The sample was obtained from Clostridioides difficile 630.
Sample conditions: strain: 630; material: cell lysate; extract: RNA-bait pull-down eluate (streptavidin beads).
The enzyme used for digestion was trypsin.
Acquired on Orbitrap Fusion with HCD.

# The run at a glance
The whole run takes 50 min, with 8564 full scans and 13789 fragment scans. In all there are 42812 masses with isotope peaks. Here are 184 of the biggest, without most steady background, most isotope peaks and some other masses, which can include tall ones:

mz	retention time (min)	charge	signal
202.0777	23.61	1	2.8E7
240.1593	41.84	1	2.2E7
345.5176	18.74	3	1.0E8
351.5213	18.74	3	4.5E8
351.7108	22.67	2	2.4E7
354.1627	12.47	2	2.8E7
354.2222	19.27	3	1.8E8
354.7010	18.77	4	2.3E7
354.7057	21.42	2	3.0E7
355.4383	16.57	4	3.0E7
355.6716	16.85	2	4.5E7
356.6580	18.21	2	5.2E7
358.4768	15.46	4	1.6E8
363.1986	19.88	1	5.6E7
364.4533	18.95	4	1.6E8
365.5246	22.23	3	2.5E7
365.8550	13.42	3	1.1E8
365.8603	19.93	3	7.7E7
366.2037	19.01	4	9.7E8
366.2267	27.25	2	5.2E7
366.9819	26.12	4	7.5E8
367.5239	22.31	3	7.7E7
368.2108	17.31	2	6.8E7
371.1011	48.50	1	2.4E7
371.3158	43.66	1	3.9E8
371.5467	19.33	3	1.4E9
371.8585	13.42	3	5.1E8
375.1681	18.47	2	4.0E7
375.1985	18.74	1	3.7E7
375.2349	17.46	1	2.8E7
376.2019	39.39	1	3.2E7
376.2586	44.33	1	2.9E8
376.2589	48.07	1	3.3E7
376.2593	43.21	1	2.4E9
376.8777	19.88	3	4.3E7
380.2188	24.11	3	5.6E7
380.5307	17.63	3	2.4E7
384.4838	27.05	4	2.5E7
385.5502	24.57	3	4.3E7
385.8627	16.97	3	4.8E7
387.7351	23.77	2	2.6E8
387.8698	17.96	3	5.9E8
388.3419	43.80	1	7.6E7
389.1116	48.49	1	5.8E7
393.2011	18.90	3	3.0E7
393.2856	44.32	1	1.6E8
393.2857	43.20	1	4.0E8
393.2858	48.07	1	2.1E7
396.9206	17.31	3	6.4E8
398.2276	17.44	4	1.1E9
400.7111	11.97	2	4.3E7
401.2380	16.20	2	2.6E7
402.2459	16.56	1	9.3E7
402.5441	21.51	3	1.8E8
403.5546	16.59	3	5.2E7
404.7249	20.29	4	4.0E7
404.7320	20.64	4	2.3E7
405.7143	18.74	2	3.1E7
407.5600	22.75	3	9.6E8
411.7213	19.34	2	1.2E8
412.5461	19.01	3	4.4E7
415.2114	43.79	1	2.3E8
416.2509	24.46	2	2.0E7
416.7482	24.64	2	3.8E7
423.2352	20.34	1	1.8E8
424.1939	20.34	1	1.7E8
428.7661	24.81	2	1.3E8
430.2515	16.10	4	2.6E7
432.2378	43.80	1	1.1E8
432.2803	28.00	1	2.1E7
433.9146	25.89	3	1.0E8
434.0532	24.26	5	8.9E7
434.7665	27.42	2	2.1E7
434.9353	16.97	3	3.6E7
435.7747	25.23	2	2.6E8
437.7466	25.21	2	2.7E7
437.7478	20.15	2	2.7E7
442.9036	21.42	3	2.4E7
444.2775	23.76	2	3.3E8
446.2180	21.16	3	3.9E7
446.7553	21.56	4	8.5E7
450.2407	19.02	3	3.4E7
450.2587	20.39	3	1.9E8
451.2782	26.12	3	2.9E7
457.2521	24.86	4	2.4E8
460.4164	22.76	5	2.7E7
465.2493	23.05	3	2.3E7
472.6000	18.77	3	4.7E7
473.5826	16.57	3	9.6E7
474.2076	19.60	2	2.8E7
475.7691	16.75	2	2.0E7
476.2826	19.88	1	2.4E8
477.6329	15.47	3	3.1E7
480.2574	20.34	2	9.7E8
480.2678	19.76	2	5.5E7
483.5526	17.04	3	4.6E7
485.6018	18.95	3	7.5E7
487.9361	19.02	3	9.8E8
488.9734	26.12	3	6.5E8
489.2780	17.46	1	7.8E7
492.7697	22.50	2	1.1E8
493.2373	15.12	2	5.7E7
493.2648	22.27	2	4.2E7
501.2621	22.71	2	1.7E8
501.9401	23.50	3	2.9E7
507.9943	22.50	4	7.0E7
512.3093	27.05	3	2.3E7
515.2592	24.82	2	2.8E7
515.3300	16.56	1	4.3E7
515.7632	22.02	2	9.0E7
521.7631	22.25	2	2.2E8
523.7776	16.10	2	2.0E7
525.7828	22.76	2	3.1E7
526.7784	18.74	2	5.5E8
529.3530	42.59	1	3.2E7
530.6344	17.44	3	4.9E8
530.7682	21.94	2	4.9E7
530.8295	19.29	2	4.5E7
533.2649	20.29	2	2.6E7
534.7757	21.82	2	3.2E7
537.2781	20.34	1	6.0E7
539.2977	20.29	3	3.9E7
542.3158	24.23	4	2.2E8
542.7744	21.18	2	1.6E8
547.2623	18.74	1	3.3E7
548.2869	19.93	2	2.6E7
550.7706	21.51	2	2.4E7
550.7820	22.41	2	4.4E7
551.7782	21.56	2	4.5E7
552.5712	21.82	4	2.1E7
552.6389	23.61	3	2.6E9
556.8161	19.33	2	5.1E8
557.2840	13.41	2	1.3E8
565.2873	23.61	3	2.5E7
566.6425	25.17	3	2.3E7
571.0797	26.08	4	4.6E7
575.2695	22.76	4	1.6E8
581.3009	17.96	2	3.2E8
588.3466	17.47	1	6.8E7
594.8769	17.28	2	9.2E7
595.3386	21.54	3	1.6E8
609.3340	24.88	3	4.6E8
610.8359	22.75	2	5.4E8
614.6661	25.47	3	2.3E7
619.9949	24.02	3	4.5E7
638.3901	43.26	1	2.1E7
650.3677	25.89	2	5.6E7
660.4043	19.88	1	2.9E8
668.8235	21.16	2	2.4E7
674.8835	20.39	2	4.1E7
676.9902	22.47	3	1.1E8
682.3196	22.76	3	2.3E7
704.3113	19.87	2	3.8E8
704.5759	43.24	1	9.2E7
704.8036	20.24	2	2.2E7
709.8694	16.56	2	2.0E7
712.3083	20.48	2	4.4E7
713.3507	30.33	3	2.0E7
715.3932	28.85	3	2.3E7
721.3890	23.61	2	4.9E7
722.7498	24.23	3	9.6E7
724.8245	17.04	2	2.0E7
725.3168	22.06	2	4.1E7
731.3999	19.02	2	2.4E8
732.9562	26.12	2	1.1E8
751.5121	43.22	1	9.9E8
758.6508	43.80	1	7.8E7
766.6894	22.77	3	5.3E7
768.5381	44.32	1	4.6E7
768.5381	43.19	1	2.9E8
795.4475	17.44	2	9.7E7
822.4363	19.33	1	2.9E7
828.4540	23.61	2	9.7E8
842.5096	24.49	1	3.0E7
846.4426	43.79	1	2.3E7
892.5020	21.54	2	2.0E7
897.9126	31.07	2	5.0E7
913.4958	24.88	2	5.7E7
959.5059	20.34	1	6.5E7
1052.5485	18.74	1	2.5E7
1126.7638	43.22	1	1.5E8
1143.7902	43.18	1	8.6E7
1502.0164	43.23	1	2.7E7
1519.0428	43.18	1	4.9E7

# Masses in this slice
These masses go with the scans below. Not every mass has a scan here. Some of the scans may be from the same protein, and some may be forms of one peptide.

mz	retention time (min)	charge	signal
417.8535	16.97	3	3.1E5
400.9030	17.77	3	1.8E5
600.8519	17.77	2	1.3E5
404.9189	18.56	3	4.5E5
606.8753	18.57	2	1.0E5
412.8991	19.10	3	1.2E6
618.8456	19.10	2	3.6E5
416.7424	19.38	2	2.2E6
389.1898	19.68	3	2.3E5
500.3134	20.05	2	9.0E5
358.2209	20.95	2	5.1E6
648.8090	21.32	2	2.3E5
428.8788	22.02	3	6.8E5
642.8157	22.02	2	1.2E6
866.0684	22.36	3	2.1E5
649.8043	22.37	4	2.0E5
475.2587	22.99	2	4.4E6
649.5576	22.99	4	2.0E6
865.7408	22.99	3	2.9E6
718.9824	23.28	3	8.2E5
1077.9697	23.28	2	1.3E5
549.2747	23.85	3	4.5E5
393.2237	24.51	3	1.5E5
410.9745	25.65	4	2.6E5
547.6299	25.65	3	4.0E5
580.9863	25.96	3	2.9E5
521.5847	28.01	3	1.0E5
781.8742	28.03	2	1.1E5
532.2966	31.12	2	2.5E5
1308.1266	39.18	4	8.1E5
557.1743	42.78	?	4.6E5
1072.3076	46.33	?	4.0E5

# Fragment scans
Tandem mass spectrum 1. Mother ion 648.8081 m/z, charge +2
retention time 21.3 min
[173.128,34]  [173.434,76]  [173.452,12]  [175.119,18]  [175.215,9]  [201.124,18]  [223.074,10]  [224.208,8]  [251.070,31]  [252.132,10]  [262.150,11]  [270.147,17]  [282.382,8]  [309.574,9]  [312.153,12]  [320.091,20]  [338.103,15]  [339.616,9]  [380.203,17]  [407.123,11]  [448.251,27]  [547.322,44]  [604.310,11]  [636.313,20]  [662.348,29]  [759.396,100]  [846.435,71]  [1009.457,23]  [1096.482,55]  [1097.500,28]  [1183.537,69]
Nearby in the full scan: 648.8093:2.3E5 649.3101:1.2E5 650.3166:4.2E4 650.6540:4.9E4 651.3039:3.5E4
Explained peaks:
m/z 175.12: y1
m/z 262.15: y2
m/z 448.25: y4
m/z 547.32: y5
m/z 662.35: y6
m/z 759.40: y7
m/z 380.20: y7^2+
m/z 846.44: y8
m/z 1009.46: y9
m/z 1096.48: y10
m/z 1183.54: y11
m/z 201.12: b2
m/z 270.15: b3-H2O
m/z 173.13: a2
m/z 223.07: internal SM[+31.9898]-CO
m/z 251.07: internal SM[+31.9898]
m/z 312.15: internal PDV
m/z 320.09: internal SSM[+31.9898]-H2O
m/z 338.10: internal SSM[+31.9898]
Best hit: ISSM[+31.9898]SPDVSVSR
P(correct): 90%
Source protein: Lon protease (lon, Q180E4)

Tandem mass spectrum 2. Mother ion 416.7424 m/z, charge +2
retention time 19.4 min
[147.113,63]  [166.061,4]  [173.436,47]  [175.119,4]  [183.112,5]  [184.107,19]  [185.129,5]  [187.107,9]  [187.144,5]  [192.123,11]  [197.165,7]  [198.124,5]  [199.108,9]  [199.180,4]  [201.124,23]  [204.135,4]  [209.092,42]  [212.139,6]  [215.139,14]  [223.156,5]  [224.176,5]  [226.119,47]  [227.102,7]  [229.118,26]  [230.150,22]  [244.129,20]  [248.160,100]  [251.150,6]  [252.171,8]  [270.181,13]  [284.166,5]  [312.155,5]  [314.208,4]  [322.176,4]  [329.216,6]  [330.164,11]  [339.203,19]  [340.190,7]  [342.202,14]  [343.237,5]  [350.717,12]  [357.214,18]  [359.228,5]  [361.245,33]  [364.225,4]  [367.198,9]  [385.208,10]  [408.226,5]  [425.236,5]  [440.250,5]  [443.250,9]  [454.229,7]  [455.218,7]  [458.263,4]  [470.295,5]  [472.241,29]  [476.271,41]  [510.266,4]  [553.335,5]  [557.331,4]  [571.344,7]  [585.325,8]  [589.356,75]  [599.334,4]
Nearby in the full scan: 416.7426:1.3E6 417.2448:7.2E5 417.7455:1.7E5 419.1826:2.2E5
Explained peaks:
m/z 147.11: y1
m/z 248.16: y2
m/z 361.25: y3
m/z 476.27: y4
m/z 589.36: y5
m/z 359.23: y6^2+
m/z 244.13: b2
m/z 357.21: b3
m/z 472.24: b4
m/z 585.33: b5
m/z 230.15: y2-H2O
m/z 343.24: y3-H2O
m/z 458.26: y4-H2O
m/z 571.34: y5-H2O
m/z 350.72: y6-NH3^2+
m/z 226.12: b2-H2O
m/z 227.10: b2-NH3
m/z 339.20: b3-H2O
m/z 340.19: b3-NH3
m/z 454.23: b4-H2O
m/z 455.22: b4-NH3
m/z 329.22: a3
m/z 557.33: a5
m/z 408.23: precursor-NH3^2+
m/z 187.14: internal IT-CO
m/z 201.12: internal LD-CO
m/z 215.14: internal IT
m/z 229.12: internal LD
m/z 312.16: internal DIT-H2O
m/z 330.16: internal DIT
m/z 342.20: internal LDI
m/z 443.25: internal LDIT
m/z 470.30: internal KLDI
Best hit: DKLDITK
P(correct): 99%
Source protein: Lon protease (lon, Q180E4)

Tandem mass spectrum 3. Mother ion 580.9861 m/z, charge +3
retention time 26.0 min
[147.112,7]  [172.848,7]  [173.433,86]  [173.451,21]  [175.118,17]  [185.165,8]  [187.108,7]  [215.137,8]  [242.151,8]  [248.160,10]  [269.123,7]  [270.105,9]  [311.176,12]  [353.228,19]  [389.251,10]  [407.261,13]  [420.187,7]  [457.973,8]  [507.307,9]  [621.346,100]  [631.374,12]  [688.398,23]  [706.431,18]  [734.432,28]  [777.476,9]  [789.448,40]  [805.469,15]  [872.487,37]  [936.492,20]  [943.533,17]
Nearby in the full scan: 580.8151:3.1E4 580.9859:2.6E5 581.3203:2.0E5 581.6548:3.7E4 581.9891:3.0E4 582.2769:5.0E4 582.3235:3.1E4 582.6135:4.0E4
Explained peaks:
m/z 175.12: y1
m/z 389.25: y3
m/z 631.37: y5
m/z 688.40: y6
m/z 789.45: y7
m/z 936.49: y8
m/z 353.23: b3
m/z 507.31: b5
m/z 621.35: b6
m/z 311.18: b6^2+
m/z 734.43: b7
m/z 805.47: b8
m/z 872.49: y8-CH4SO
m/z 706.43: a7
m/z 777.48: a8
m/z 215.14: internal IT
m/z 269.12: internal PGN
Best hit: RPVPGNIAM[+15.9949]TGEITLR
P(correct): 99%
Source protein: Lon protease (lon, Q180E4)

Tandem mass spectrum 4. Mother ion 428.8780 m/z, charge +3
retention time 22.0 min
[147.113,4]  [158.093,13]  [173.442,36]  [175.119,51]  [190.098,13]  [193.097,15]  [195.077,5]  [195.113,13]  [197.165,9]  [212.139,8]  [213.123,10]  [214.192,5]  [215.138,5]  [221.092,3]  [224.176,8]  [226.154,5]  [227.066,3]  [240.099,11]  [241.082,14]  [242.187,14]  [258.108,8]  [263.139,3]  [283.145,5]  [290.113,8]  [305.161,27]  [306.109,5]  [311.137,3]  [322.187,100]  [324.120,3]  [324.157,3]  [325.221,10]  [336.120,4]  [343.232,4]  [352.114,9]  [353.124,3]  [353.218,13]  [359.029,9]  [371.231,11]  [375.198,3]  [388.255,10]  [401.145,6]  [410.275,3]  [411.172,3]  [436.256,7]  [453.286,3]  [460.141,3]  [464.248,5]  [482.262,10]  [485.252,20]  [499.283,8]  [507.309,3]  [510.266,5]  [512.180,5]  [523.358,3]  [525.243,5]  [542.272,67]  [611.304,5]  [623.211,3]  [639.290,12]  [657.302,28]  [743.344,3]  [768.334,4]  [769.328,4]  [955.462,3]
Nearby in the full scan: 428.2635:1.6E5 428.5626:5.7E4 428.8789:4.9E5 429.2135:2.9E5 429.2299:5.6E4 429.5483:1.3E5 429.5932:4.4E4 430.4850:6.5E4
Explained peaks:
m/z 175.12: y1
m/z 322.19: y2
m/z 485.25: y3
m/z 542.27: y4
m/z 657.30: y5
m/z 242.19: b2
m/z 371.23: b3
m/z 499.28: b4
m/z 743.34: b6
m/z 158.09: y1-NH3
m/z 305.16: y2-NH3
m/z 525.24: y4-NH3
m/z 639.29: y5-H2O
m/z 768.33: y6-H2O
m/z 769.33: y6-NH3
m/z 224.18: b2-H2O
m/z 353.22: b3-H2O
m/z 482.26: b4-NH3
m/z 611.30: b5-NH3
m/z 214.19: a2
m/z 343.23: a3
m/z 193.10: internal GY-CO
m/z 221.09: internal GY
m/z 240.10: internal EQ-H2O
m/z 258.11: internal EQ
m/z 283.15: internal YF-CO
m/z 311.14: internal YF
m/z 336.12: internal DGY
Best hit: KIEQEDGYFR
P(correct): 99%
Source protein: Lon protease (lon, Q180E4)

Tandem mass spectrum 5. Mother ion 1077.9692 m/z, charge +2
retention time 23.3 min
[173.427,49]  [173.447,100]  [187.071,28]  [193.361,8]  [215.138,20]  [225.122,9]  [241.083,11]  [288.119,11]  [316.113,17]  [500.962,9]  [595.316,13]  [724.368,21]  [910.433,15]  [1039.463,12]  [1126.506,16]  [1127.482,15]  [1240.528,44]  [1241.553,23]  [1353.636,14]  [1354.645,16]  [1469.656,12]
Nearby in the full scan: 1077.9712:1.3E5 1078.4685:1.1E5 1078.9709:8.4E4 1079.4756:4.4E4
Explained peaks:
m/z 595.32: y4
m/z 724.37: y5
m/z 910.43: y7
m/z 1039.46: y8
m/z 1126.51: y9
m/z 1240.53: y10
m/z 1353.64: y11
m/z 225.12: b2-H2O
m/z 215.14: a2
m/z 288.12: internal SEA
m/z 316.11: internal GEE
m/z 1354.65: y11 M+1
Best hit: ELGEEEDINSEADEYREK
P(correct): 90%
Source protein: Lon protease (lon, Q180E4)

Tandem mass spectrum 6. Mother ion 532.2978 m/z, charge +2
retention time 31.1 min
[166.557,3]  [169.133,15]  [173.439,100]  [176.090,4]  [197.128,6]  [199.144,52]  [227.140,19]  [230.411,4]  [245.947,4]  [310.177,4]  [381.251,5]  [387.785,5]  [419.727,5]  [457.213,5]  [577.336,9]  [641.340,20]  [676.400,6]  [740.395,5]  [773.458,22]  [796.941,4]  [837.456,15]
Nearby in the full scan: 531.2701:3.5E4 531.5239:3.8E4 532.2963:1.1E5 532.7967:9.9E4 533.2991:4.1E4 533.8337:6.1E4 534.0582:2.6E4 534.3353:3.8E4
Explained peaks: nothing assigned
Best hit: unknown

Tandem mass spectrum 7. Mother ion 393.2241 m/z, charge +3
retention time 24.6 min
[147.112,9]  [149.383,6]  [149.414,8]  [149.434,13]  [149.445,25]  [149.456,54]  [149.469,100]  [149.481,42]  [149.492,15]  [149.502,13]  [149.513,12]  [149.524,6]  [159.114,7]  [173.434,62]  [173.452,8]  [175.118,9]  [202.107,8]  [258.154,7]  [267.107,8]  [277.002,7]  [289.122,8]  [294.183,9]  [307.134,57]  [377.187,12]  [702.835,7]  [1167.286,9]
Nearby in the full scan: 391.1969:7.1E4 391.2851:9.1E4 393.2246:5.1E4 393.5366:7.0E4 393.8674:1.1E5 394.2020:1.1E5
Explained peaks: nothing assigned
Best hit: not identified

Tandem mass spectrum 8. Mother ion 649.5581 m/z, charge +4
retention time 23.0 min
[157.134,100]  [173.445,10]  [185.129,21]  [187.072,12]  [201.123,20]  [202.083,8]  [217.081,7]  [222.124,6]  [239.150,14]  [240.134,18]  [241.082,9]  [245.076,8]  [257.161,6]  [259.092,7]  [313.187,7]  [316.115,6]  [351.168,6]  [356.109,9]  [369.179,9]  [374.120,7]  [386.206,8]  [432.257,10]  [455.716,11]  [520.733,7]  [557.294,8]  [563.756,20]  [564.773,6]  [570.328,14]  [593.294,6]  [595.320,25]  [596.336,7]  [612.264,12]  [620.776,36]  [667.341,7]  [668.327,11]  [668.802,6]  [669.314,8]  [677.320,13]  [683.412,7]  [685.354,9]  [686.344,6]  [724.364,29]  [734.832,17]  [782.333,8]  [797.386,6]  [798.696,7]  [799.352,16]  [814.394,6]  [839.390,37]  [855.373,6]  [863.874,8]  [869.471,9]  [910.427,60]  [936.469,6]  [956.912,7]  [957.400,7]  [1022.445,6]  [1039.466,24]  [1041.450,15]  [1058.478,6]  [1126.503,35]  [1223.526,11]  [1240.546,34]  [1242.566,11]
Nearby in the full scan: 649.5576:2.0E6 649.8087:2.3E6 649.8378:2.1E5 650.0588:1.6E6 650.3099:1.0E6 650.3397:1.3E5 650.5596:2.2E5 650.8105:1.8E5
Compared with scan 5, this peptide measures about 440.28 Da heavier. The peaks in common include that scan's y4, y5, y7, y8, y9 and y10.
Explained peaks:
m/z 432.26: y3
m/z 595.32: y4
m/z 724.36: y5
m/z 839.39: y6
m/z 910.43: y7
m/z 455.72: y7^2+
m/z 1039.47: y8
m/z 1126.50: y9
m/z 563.76: y9^2+
m/z 1240.55: y10
m/z 620.78: y10^2+
m/z 677.32: y11^2+
m/z 734.83: y12^2+
m/z 799.35: y13^2+
m/z 863.87: y14^2+
m/z 956.91: y16^2+
m/z 185.13: b2
m/z 313.19: b3
m/z 570.33: b5
m/z 683.41: b6
m/z 869.47: b8
m/z 1022.45: y8-NH3
m/z 1223.53: y10-NH3
m/z 612.26: y10-NH3^2+
m/z 668.80: y11-NH3^2+
m/z 157.13: a2
m/z 187.07: internal GE
m/z 202.08: internal NS
m/z 217.08: internal SE
m/z 241.08: internal EE-H2O
m/z 245.08: internal ED
m/z 257.16: internal QK
m/z 259.09: internal EE
m/z 316.12: internal GEE
m/z 356.11: internal EED-H2O
m/z 374.12: internal EED
m/z 386.21: internal QKE
Best hit: AIQKELGEEEDINSEADEYREK
P(correct): 99%
Source protein: Lon protease (lon, Q180E4)

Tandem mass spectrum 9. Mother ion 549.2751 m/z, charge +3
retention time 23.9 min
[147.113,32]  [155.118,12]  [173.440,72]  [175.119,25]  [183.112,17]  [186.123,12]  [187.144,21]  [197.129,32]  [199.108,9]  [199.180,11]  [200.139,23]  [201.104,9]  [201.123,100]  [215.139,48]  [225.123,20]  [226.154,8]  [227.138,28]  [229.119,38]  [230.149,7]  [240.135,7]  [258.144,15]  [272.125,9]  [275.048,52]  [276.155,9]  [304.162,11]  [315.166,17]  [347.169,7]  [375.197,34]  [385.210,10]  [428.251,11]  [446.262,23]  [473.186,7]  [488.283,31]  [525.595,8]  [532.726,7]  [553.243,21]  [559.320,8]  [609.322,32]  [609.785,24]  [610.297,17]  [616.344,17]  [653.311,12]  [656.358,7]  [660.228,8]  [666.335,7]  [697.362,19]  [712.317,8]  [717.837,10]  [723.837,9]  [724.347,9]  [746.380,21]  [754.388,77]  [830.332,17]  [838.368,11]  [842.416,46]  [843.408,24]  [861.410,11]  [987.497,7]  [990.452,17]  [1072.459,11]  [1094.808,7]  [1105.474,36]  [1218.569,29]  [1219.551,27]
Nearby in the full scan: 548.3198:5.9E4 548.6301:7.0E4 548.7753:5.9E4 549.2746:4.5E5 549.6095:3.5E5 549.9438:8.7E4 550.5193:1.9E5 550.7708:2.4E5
Explained peaks:
m/z 147.11: y1
m/z 276.16: y2
m/z 446.26: y4
m/z 609.32: y5
m/z 746.38: y6
m/z 861.41: y7
m/z 990.45: y8
m/z 1105.47: y9
m/z 553.24: y9^2+
m/z 1218.57: y10
m/z 609.79: y10^2+
m/z 666.34: y11^2+
m/z 723.84: y12^2+
m/z 525.60: y13^3+
m/z 200.14: b2
m/z 315.17: b3
m/z 428.25: b4
m/z 656.36: b6
m/z 258.14: y2-H2O
m/z 843.41: y7-H2O
m/z 183.11: b2-NH3
m/z 473.19: internal LDED
Best hit: AKDILDEDHYGLEK
P(correct): 99%
Source protein: Lon protease (lon, Q180E4)

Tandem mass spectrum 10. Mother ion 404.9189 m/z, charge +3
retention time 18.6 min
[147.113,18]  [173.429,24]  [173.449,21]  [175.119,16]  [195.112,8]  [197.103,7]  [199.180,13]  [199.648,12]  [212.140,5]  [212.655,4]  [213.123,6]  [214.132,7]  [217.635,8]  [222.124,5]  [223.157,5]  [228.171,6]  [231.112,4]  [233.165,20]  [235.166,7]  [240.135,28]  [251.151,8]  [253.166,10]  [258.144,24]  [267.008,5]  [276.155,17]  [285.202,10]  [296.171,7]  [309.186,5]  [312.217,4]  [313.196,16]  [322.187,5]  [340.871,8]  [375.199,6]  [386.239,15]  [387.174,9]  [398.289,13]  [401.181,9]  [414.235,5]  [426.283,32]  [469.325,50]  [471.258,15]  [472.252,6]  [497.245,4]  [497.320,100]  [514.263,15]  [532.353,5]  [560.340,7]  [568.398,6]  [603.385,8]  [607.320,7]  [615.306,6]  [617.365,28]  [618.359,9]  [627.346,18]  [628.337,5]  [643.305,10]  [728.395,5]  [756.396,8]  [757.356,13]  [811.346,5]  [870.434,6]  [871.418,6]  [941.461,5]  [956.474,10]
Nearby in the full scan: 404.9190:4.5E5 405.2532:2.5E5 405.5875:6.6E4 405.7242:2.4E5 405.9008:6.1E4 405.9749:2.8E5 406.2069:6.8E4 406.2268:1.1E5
Explained peaks:
m/z 147.11: y1
m/z 276.16: y2
m/z 560.34: y5
m/z 617.37: y6
m/z 309.19: y6^2+
m/z 214.13: b2
m/z 313.20: b3
m/z 426.28: b4
m/z 497.32: b5
m/z 258.14: y2-H2O
m/z 386.24: y3-H2O
m/z 197.10: b2-NH3
m/z 296.17: b3-NH3
m/z 285.20: a3
m/z 398.29: a4
m/z 469.33: a5
m/z 414.24: internal GVKE
Best hit: GRVLAVGGVKEK
P(correct): 99%
Source protein: Lon protease (lon, Q180E4)

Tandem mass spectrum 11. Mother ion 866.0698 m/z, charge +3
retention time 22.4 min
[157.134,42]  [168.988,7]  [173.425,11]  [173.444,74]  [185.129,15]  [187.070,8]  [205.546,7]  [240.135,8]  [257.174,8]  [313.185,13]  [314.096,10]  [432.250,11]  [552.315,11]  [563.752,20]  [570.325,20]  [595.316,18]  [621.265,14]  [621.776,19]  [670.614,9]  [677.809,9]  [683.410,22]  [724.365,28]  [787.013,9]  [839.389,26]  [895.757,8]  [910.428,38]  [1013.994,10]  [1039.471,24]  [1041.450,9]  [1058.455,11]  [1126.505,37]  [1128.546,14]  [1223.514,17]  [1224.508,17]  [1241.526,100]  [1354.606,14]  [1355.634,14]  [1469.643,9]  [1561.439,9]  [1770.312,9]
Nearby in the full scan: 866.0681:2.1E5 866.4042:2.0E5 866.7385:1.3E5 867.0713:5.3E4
Relative to scan 8, the neutral mass is about 0.98 Da heavier. The peaks in common include scan 8's y3, y4, y5, y6, y7, y8, y9 and y9^2+. Shifted by that mass, divided by the ion's charge: that scan's y10 to 1241.53, y10^2+ to 621.27, y11^2+ to 677.81.
Explained peaks:
m/z 432.25: y3
m/z 595.32: y4
m/z 724.37: y5
m/z 839.39: y6
m/z 910.43: y7
m/z 1039.47: y8
m/z 1126.51: y9
m/z 563.75: y9^2+
m/z 1241.53: y10
m/z 621.27: y10^2+
m/z 1354.61: y11
m/z 677.81: y11^2+
m/z 1469.64: y12
m/z 185.13: b2
m/z 313.19: b3
m/z 570.33: b5
m/z 683.41: b6
m/z 1223.51: y10-H2O
m/z 1224.51: y10-NH3
m/z 552.32: b5-H2O
m/z 157.13: a2
m/z 187.07: internal GE
Best hit: AIQKELGEEEDIN[+0.9840]SEADEYREK
P(correct): 99%
Source protein: Lon protease (lon, Q180E4)

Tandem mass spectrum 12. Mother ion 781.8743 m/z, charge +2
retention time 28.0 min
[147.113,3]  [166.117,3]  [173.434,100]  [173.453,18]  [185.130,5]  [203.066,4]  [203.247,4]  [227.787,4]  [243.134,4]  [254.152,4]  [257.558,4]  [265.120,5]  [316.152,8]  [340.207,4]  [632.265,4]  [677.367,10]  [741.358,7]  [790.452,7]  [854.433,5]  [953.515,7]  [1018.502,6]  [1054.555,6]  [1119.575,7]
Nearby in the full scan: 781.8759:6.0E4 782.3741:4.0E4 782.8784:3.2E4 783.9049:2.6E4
Explained peaks:
m/z 147.11: y1
m/z 741.36: y6
m/z 854.43: y7
m/z 203.07: b2
m/z 316.15: b3
m/z 677.37: y6-CH4SO
m/z 790.45: y7-CH4SO
m/z 953.52: y8-CH4SO
m/z 1054.56: y9-CH4SO
Best hit: SDLETYLGKDM[+15.9949]FK
P(correct): 90%
Source protein: Lon protease (lon, Q180E4)

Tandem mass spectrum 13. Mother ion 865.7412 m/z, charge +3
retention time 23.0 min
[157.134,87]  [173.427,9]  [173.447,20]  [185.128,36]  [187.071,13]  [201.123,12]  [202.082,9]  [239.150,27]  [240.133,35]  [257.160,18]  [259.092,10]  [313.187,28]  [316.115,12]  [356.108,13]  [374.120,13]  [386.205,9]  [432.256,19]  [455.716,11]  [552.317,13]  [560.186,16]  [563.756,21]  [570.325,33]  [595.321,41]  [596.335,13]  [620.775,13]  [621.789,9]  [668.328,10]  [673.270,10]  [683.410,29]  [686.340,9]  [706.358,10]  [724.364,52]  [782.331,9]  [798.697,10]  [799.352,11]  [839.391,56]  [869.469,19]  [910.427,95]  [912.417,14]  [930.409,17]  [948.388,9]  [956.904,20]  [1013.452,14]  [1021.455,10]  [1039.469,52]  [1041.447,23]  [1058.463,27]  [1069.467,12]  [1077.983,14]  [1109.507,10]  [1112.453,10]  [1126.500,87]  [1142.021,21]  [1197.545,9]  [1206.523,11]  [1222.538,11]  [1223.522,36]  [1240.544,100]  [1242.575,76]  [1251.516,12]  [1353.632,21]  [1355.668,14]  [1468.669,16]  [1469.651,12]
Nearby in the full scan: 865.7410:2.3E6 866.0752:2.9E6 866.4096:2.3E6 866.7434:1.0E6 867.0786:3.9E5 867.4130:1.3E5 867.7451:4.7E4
The same neutral mass as scan 8, at another charge and at about the same time. The peaks in common include that scan's y7^2+, y8, y9, y9^2+, y10, y10^2+, y13^2+ and y16^2+.
Explained peaks:
m/z 432.26: y3
m/z 595.32: y4
m/z 724.36: y5
m/z 839.39: y6
m/z 910.43: y7
m/z 455.72: y7^2+
m/z 1039.47: y8
m/z 1126.50: y9
m/z 563.76: y9^2+
m/z 1240.54: y10
m/z 620.78: y10^2+
m/z 1353.63: y11
m/z 1468.67: y12
m/z 799.35: y13^2+
m/z 956.90: y16^2+
m/z 1013.45: y17^2+
m/z 1077.98: y18^2+
m/z 1142.02: y19^2+
m/z 185.13: b2
m/z 313.19: b3
m/z 570.33: b5
m/z 683.41: b6
m/z 869.47: b8
m/z 1242.58: b11
m/z 621.79: b11^2+
m/z 1355.67: b12
m/z 706.36: y5-H2O
m/z 1021.46: y8-H2O
m/z 1222.54: y10-H2O
m/z 1223.52: y10-NH3
m/z 948.39: y16-NH3^2+
m/z 1069.47: y18-NH3^2+
m/z 1197.55: y20-NH3^2+
m/z 552.32: b5-H2O
m/z 157.13: a2
m/z 187.07: internal GE
m/z 202.08: internal NS
m/z 257.16: internal QK
m/z 259.09: internal EE
m/z 316.12: internal GEE
m/z 356.11: internal EED-H2O
m/z 374.12: internal EED
m/z 386.21: internal QKE
Best hit: AIQKELGEEEDINSEADEYREK
P(correct): 99%
Source protein: Lon protease (lon, Q180E4)

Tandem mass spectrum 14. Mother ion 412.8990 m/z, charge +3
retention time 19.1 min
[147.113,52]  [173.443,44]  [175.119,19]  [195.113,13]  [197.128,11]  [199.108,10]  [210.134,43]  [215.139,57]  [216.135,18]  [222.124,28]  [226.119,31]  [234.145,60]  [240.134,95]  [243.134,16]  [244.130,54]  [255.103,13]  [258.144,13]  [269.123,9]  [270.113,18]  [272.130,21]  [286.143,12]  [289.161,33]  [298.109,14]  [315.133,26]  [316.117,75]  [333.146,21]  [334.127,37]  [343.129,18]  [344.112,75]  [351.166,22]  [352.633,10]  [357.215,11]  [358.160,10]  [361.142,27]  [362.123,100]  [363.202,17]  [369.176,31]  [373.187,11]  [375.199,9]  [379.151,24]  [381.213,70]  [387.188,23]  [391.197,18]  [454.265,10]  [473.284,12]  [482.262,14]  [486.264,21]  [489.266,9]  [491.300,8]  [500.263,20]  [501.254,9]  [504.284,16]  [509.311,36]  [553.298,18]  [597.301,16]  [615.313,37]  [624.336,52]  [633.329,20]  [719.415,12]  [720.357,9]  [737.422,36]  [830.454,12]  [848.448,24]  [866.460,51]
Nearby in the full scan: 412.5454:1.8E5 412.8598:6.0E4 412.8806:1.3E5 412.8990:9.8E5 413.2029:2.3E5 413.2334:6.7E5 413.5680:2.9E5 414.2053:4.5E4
Explained peaks:
m/z 147.11: y1
m/z 234.15: y2
m/z 381.21: y3
m/z 509.31: y4
m/z 624.34: y5
m/z 737.42: y6
m/z 866.46: y7
m/z 243.13: b2
m/z 500.26: b4
m/z 216.14: y2-H2O
m/z 363.20: y3-H2O
m/z 491.30: y4-H2O
m/z 719.42: y6-H2O
m/z 848.45: y7-H2O
m/z 489.27: y8-NH3^2+
m/z 553.30: y9-H2O^2+
m/z 482.26: b4-H2O
m/z 215.14: a2
m/z 357.22: internal IDK
m/z 358.16: internal EID
m/z 369.18: internal EKE-H2O
m/z 387.19: internal EKE
m/z 391.20: internal DKF
m/z 504.28: internal IDKF
Best hit: IEKEIDKFSK
P(correct): 99%
Source protein: Lon protease (lon, Q180E4)

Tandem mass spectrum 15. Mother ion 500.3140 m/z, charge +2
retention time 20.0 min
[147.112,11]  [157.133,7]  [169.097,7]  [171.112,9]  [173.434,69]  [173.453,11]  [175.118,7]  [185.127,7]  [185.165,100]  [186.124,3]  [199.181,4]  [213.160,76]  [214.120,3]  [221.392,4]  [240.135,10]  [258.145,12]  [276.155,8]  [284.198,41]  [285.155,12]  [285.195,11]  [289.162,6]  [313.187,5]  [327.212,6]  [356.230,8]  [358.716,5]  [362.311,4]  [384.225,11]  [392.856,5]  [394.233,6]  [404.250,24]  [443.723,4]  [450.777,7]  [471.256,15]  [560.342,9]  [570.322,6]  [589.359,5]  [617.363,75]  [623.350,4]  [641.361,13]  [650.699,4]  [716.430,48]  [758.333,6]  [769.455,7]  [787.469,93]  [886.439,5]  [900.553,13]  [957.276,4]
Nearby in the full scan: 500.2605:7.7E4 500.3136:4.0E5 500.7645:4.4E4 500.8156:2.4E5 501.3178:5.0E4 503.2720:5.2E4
Relative to scan 10, the neutral mass is about 213.12 Da lighter. The peaks in common include scan 10's y1, y2, y5 and y6. Shifted by that mass: that scan's b4 to 213.16 (b2 here), b5 to 284.20 (b3 here).
Explained peaks:
m/z 147.11: y1
m/z 276.16: y2
m/z 404.25: y3
m/z 560.34: y5
m/z 617.36: y6
m/z 716.43: y7
m/z 358.72: y7^2+
m/z 787.47: y8
m/z 394.23: y8^2+
m/z 900.55: y9
m/z 450.78: y9^2+
m/z 213.16: b2
m/z 284.20: b3
m/z 258.15: y2-H2O
m/z 769.46: y8-H2O
m/z 185.17: a2
m/z 157.13: internal LA-CO
m/z 171.11: internal AV
m/z 185.13: internal LA
m/z 214.12: internal VGG
m/z 285.16: internal AVGG
m/z 313.19: internal VGGV
Best hit: VLAVGGVKEK
P(correct): 99%
Source protein: Lon protease (lon, Q180E4)

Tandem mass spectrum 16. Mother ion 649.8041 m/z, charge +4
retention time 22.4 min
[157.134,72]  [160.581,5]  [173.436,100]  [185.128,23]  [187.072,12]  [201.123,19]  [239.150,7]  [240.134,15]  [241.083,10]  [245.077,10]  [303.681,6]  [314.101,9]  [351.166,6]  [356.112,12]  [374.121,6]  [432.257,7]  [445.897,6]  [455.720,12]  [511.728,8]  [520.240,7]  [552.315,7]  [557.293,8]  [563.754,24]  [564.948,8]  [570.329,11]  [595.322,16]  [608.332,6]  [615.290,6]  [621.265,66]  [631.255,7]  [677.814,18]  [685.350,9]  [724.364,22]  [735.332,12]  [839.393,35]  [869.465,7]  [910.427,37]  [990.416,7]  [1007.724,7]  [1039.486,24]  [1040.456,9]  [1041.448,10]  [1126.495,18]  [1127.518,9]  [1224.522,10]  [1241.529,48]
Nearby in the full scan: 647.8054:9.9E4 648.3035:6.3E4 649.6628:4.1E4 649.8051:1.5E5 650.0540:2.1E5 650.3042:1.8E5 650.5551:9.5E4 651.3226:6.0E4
Same neutral mass as scan 11, in a different charge state and at about the same time. The peaks in common include that scan's y6, y7, y8, y9, y9^2+, y10, y10^2+ and y11^2+.
Explained peaks:
m/z 432.26: y3
m/z 595.32: y4
m/z 724.36: y5
m/z 839.39: y6
m/z 910.43: y7
m/z 455.72: y7^2+
m/z 1039.49: y8
m/z 520.24: y8^2+
m/z 1126.50: y9
m/z 563.75: y9^2+
m/z 1241.53: y10
m/z 621.27: y10^2+
m/z 677.81: y11^2+
m/z 735.33: y12^2+
m/z 185.13: b2
m/z 570.33: b5
m/z 869.47: b8
m/z 511.73: y8-NH3^2+
m/z 1224.52: y10-NH3
m/z 552.32: b5-H2O
m/z 157.13: a2
m/z 187.07: internal GE
m/z 245.08: internal ED
m/z 356.11: internal EED-H2O
m/z 374.12: internal EED
Best hit: AIQKELGEEEDIN[+0.9840]SEADEYREK
P(correct): 99%
Source protein: Lon protease (lon, Q180E4)

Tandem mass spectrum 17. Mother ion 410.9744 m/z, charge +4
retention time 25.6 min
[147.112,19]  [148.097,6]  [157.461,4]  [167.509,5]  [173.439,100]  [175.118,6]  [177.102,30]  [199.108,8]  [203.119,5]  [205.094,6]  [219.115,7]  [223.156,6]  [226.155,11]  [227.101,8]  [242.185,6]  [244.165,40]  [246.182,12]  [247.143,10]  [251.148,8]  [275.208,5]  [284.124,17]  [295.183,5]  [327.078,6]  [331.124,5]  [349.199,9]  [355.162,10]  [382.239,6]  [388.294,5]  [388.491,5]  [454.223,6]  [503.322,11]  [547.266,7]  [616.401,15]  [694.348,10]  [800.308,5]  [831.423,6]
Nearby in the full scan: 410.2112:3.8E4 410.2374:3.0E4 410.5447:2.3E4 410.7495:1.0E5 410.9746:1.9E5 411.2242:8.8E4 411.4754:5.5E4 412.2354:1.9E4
Explained peaks:
m/z 147.11: y1
m/z 244.17: y2
m/z 349.20: y7^2+
m/z 331.12: b3
m/z 694.35: b6
m/z 226.16: y2-H2O
m/z 284.12: internal PEG
m/z 355.16: internal PEGA
Best hit: TNDIHIHIPEGAVPK
P(correct): 90%
Source protein: Lon protease (lon, Q180E4)

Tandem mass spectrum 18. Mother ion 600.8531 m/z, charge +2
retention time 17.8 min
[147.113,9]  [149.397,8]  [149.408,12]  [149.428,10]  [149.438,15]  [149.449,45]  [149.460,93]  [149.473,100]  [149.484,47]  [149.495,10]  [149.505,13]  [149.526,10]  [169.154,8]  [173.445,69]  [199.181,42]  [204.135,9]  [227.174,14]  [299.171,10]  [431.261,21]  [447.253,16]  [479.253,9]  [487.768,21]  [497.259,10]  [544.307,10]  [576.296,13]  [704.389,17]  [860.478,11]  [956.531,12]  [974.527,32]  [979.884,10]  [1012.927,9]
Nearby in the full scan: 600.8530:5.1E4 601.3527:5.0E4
Explained peaks:
m/z 147.11: y1
m/z 447.25: y4
m/z 576.30: y5
m/z 704.39: y6
m/z 860.48: y8
m/z 974.53: y9
m/z 487.77: y9^2+
m/z 544.31: y10^2+
m/z 227.17: b2
m/z 479.25: y9-NH3^2+
m/z 199.18: a2
Best hit: IINGVKEAQTK
P(correct): 99%
Source protein: Lon protease (lon, Q180E4)

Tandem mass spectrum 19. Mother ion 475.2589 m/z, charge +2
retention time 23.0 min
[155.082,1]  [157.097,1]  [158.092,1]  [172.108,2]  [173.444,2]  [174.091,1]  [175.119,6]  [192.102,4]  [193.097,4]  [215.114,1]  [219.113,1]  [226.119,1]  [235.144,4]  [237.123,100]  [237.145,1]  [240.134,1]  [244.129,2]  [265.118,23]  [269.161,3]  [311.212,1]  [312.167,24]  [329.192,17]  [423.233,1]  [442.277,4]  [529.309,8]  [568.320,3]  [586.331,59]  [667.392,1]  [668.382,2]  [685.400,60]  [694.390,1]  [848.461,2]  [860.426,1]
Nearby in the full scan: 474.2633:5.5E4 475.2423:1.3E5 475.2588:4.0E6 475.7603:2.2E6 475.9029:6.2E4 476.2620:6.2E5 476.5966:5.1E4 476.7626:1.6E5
Explained peaks:
m/z 175.12: y1
m/z 329.19: y3
m/z 442.28: y4
m/z 529.31: y5
m/z 586.33: y6
m/z 685.40: y7
m/z 848.46: y8
m/z 265.12: b2
m/z 158.09: y1-NH3
m/z 215.11: y2-NH3
m/z 312.17: y3-NH3
m/z 568.32: y6-H2O
m/z 667.39: y7-H2O
m/z 237.12: a2
m/z 155.08: internal PG
m/z 157.10: internal VG
m/z 226.12: internal VGS-H2O
m/z 244.13: internal VGS
Best hit: TYVGSIPGR
P(correct): 99%
Source protein: Lon protease (lon, Q180E4)

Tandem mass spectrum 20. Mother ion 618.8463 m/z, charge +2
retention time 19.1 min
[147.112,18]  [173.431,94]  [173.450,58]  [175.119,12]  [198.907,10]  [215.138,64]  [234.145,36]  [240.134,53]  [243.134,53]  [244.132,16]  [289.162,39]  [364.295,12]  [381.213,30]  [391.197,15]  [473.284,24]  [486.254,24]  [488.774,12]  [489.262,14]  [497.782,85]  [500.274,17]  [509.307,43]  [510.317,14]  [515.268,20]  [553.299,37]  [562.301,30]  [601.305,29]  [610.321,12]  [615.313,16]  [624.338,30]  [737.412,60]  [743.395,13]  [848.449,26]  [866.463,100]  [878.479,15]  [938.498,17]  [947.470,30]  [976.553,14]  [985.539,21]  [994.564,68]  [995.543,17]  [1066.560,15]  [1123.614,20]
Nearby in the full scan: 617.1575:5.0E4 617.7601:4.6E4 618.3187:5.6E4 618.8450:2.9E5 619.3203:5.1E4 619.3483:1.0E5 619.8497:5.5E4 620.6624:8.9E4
Same neutral mass as scan 14, at another charge and at about the same time. Recurring here: that scan's b4, y1, y2, y3, y4, y5, y6 and y7.
Explained peaks:
m/z 147.11: y1
m/z 234.15: y2
m/z 381.21: y3
m/z 509.31: y4
m/z 624.34: y5
m/z 737.41: y6
m/z 866.46: y7
m/z 994.56: y8
m/z 497.78: y8^2+
m/z 1123.61: y9
m/z 562.30: y9^2+
m/z 243.13: b2
m/z 500.27: b4
m/z 848.45: y7-H2O
m/z 976.55: y8-H2O
m/z 488.77: y8-H2O^2+
m/z 489.26: y8-NH3^2+
m/z 553.30: y9-H2O^2+
m/z 985.54: b8-H2O
m/z 215.14: a2
m/z 610.32: precursor-NH3^2+
m/z 391.20: internal DKF
m/z 486.25: internal KEID
Best hit: IEKEIDKFSK
P(correct): 99%
Source protein: Lon protease (lon, Q180E4)

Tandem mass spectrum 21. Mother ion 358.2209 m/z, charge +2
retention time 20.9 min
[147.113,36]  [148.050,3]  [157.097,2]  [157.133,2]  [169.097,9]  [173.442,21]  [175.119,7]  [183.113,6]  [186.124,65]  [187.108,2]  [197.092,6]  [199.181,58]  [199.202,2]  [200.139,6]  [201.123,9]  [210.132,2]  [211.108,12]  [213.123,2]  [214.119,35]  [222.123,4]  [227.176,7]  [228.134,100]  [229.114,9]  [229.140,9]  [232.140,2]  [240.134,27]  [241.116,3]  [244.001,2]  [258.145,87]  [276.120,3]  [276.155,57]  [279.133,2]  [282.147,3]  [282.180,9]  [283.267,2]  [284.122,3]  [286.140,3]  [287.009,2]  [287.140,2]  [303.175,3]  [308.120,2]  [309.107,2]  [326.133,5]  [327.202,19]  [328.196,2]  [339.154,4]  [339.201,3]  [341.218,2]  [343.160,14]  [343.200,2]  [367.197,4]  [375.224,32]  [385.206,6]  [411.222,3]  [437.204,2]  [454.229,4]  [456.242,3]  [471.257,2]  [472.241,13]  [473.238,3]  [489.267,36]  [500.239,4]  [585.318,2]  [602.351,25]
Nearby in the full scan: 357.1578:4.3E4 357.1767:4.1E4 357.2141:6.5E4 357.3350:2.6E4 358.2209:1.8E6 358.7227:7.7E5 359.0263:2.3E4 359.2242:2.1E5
Explained peaks:
m/z 147.11: y1
m/z 276.16: y2
m/z 375.22: y3
m/z 602.35: y6
m/z 228.13: b3
m/z 341.22: b4
m/z 258.15: y2-H2O
m/z 585.32: y6-NH3
m/z 200.14: a3
m/z 327.20: internal GGIV
Best hit: LGGIVEK
P(correct): 55%
Source protein: S-layer protein (slpA, Q2N3T5), if the peptide is right

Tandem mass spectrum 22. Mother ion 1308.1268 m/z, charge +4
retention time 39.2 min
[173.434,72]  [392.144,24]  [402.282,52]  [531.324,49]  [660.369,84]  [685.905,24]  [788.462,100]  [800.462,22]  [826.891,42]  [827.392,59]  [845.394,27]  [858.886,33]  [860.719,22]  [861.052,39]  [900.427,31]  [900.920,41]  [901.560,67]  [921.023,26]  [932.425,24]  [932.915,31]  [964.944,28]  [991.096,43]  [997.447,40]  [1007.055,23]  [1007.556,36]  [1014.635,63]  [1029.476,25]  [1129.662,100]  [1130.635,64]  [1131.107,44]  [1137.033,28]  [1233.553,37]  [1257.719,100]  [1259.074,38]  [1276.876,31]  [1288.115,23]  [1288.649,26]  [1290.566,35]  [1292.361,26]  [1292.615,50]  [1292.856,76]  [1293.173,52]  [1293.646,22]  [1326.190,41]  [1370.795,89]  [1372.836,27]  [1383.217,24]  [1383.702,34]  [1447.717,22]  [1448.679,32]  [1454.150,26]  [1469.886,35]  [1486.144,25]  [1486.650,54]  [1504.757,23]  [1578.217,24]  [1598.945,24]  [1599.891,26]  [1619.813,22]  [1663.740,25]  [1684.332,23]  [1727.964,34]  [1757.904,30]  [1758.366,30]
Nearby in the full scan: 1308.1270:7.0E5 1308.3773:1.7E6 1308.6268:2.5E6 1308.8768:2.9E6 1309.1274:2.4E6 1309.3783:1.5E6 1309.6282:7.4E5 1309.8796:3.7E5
Explained peaks: nothing assigned
Best hit: unknown

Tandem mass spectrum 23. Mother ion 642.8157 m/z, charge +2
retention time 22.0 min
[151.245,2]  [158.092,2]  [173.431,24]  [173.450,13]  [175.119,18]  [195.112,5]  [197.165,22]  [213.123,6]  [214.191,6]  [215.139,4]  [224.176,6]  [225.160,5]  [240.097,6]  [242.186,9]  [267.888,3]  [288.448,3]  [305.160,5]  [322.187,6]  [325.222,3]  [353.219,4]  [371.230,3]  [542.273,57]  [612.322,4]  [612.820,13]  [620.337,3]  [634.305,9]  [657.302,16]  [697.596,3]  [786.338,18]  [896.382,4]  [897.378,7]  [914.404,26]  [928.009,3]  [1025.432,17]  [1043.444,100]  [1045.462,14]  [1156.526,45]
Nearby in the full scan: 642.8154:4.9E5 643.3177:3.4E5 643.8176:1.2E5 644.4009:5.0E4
Same neutral mass as scan 4, in a different charge state and at about the same time. Recurring here: scan 4's b2, b3, y1, y2, y4 and y5.
Explained peaks:
m/z 175.12: y1
m/z 322.19: y2
m/z 542.27: y4
m/z 657.30: y5
m/z 786.34: y6
m/z 914.40: y7
m/z 1043.44: y8
m/z 1156.53: y9
m/z 242.19: b2
m/z 371.23: b3
m/z 158.09: y1-NH3
m/z 305.16: y2-NH3
m/z 896.38: y7-H2O
m/z 897.38: y7-NH3
m/z 1025.43: y8-H2O
m/z 224.18: b2-H2O
m/z 225.16: b2-NH3
m/z 353.22: b3-H2O
m/z 214.19: a2
m/z 634.31: precursor-NH3^2+
Best hit: KIEQEDGYFR
P(correct): 99%
Source protein: Lon protease (lon, Q180E4)

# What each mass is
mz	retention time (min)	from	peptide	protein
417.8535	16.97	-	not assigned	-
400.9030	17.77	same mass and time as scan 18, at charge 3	IINGVKEAQTK	lon
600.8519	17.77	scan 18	IINGVKEAQTK	lon
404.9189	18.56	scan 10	GRVLAVGGVKEK	lon
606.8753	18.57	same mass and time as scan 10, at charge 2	GRVLAVGGVKEK	lon
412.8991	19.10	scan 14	IEKEIDKFSK	lon
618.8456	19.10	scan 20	IEKEIDKFSK	lon
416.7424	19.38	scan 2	DKLDITK	lon
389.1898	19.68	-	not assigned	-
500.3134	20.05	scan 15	VLAVGGVKEK	lon
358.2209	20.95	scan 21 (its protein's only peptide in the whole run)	LGGIVEK (uncertain)	slpA, if the peptide is right (rests on one peptide)
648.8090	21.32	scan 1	ISSM[+31.9898]SPDVSVSR	lon
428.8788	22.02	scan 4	KIEQEDGYFR	lon
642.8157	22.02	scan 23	KIEQEDGYFR	lon
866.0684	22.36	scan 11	AIQKELGEEEDIN[+0.9840]SEADEYREK	lon
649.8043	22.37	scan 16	AIQKELGEEEDIN[+0.9840]SEADEYREK	lon
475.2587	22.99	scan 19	TYVGSIPGR	lon
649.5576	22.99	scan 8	AIQKELGEEEDINSEADEYREK	lon
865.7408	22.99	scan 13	AIQKELGEEEDINSEADEYREK	lon
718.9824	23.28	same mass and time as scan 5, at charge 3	ELGEEEDINSEADEYREK	lon
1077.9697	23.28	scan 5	ELGEEEDINSEADEYREK	lon
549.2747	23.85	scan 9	AKDILDEDHYGLEK	lon
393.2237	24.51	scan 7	not assigned	-
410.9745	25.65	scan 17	TNDIHIHIPEGAVPK	lon
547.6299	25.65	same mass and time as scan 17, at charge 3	TNDIHIHIPEGAVPK	lon
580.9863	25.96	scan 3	RPVPGNIAM[+15.9949]TGEITLR	lon
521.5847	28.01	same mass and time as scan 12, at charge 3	SDLETYLGKDM[+15.9949]FK	lon
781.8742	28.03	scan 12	SDLETYLGKDM[+15.9949]FK	lon
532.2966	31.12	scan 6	not assigned	-
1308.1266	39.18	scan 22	not assigned	-
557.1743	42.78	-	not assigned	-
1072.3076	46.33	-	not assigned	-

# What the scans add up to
- Scans 1, 2, 3, 4, 5, 8, 9, 10, 11, 12, 13, 14, 15, 16, 17, 18, 19, 20 and 23: 14 peptides of Lon protease (lon, Q180E4). These scans cover residues 103-112, 242-263, 277-298, 315-335, 403-422, 580-592, 668-682 and 702-729 of its 787 residues.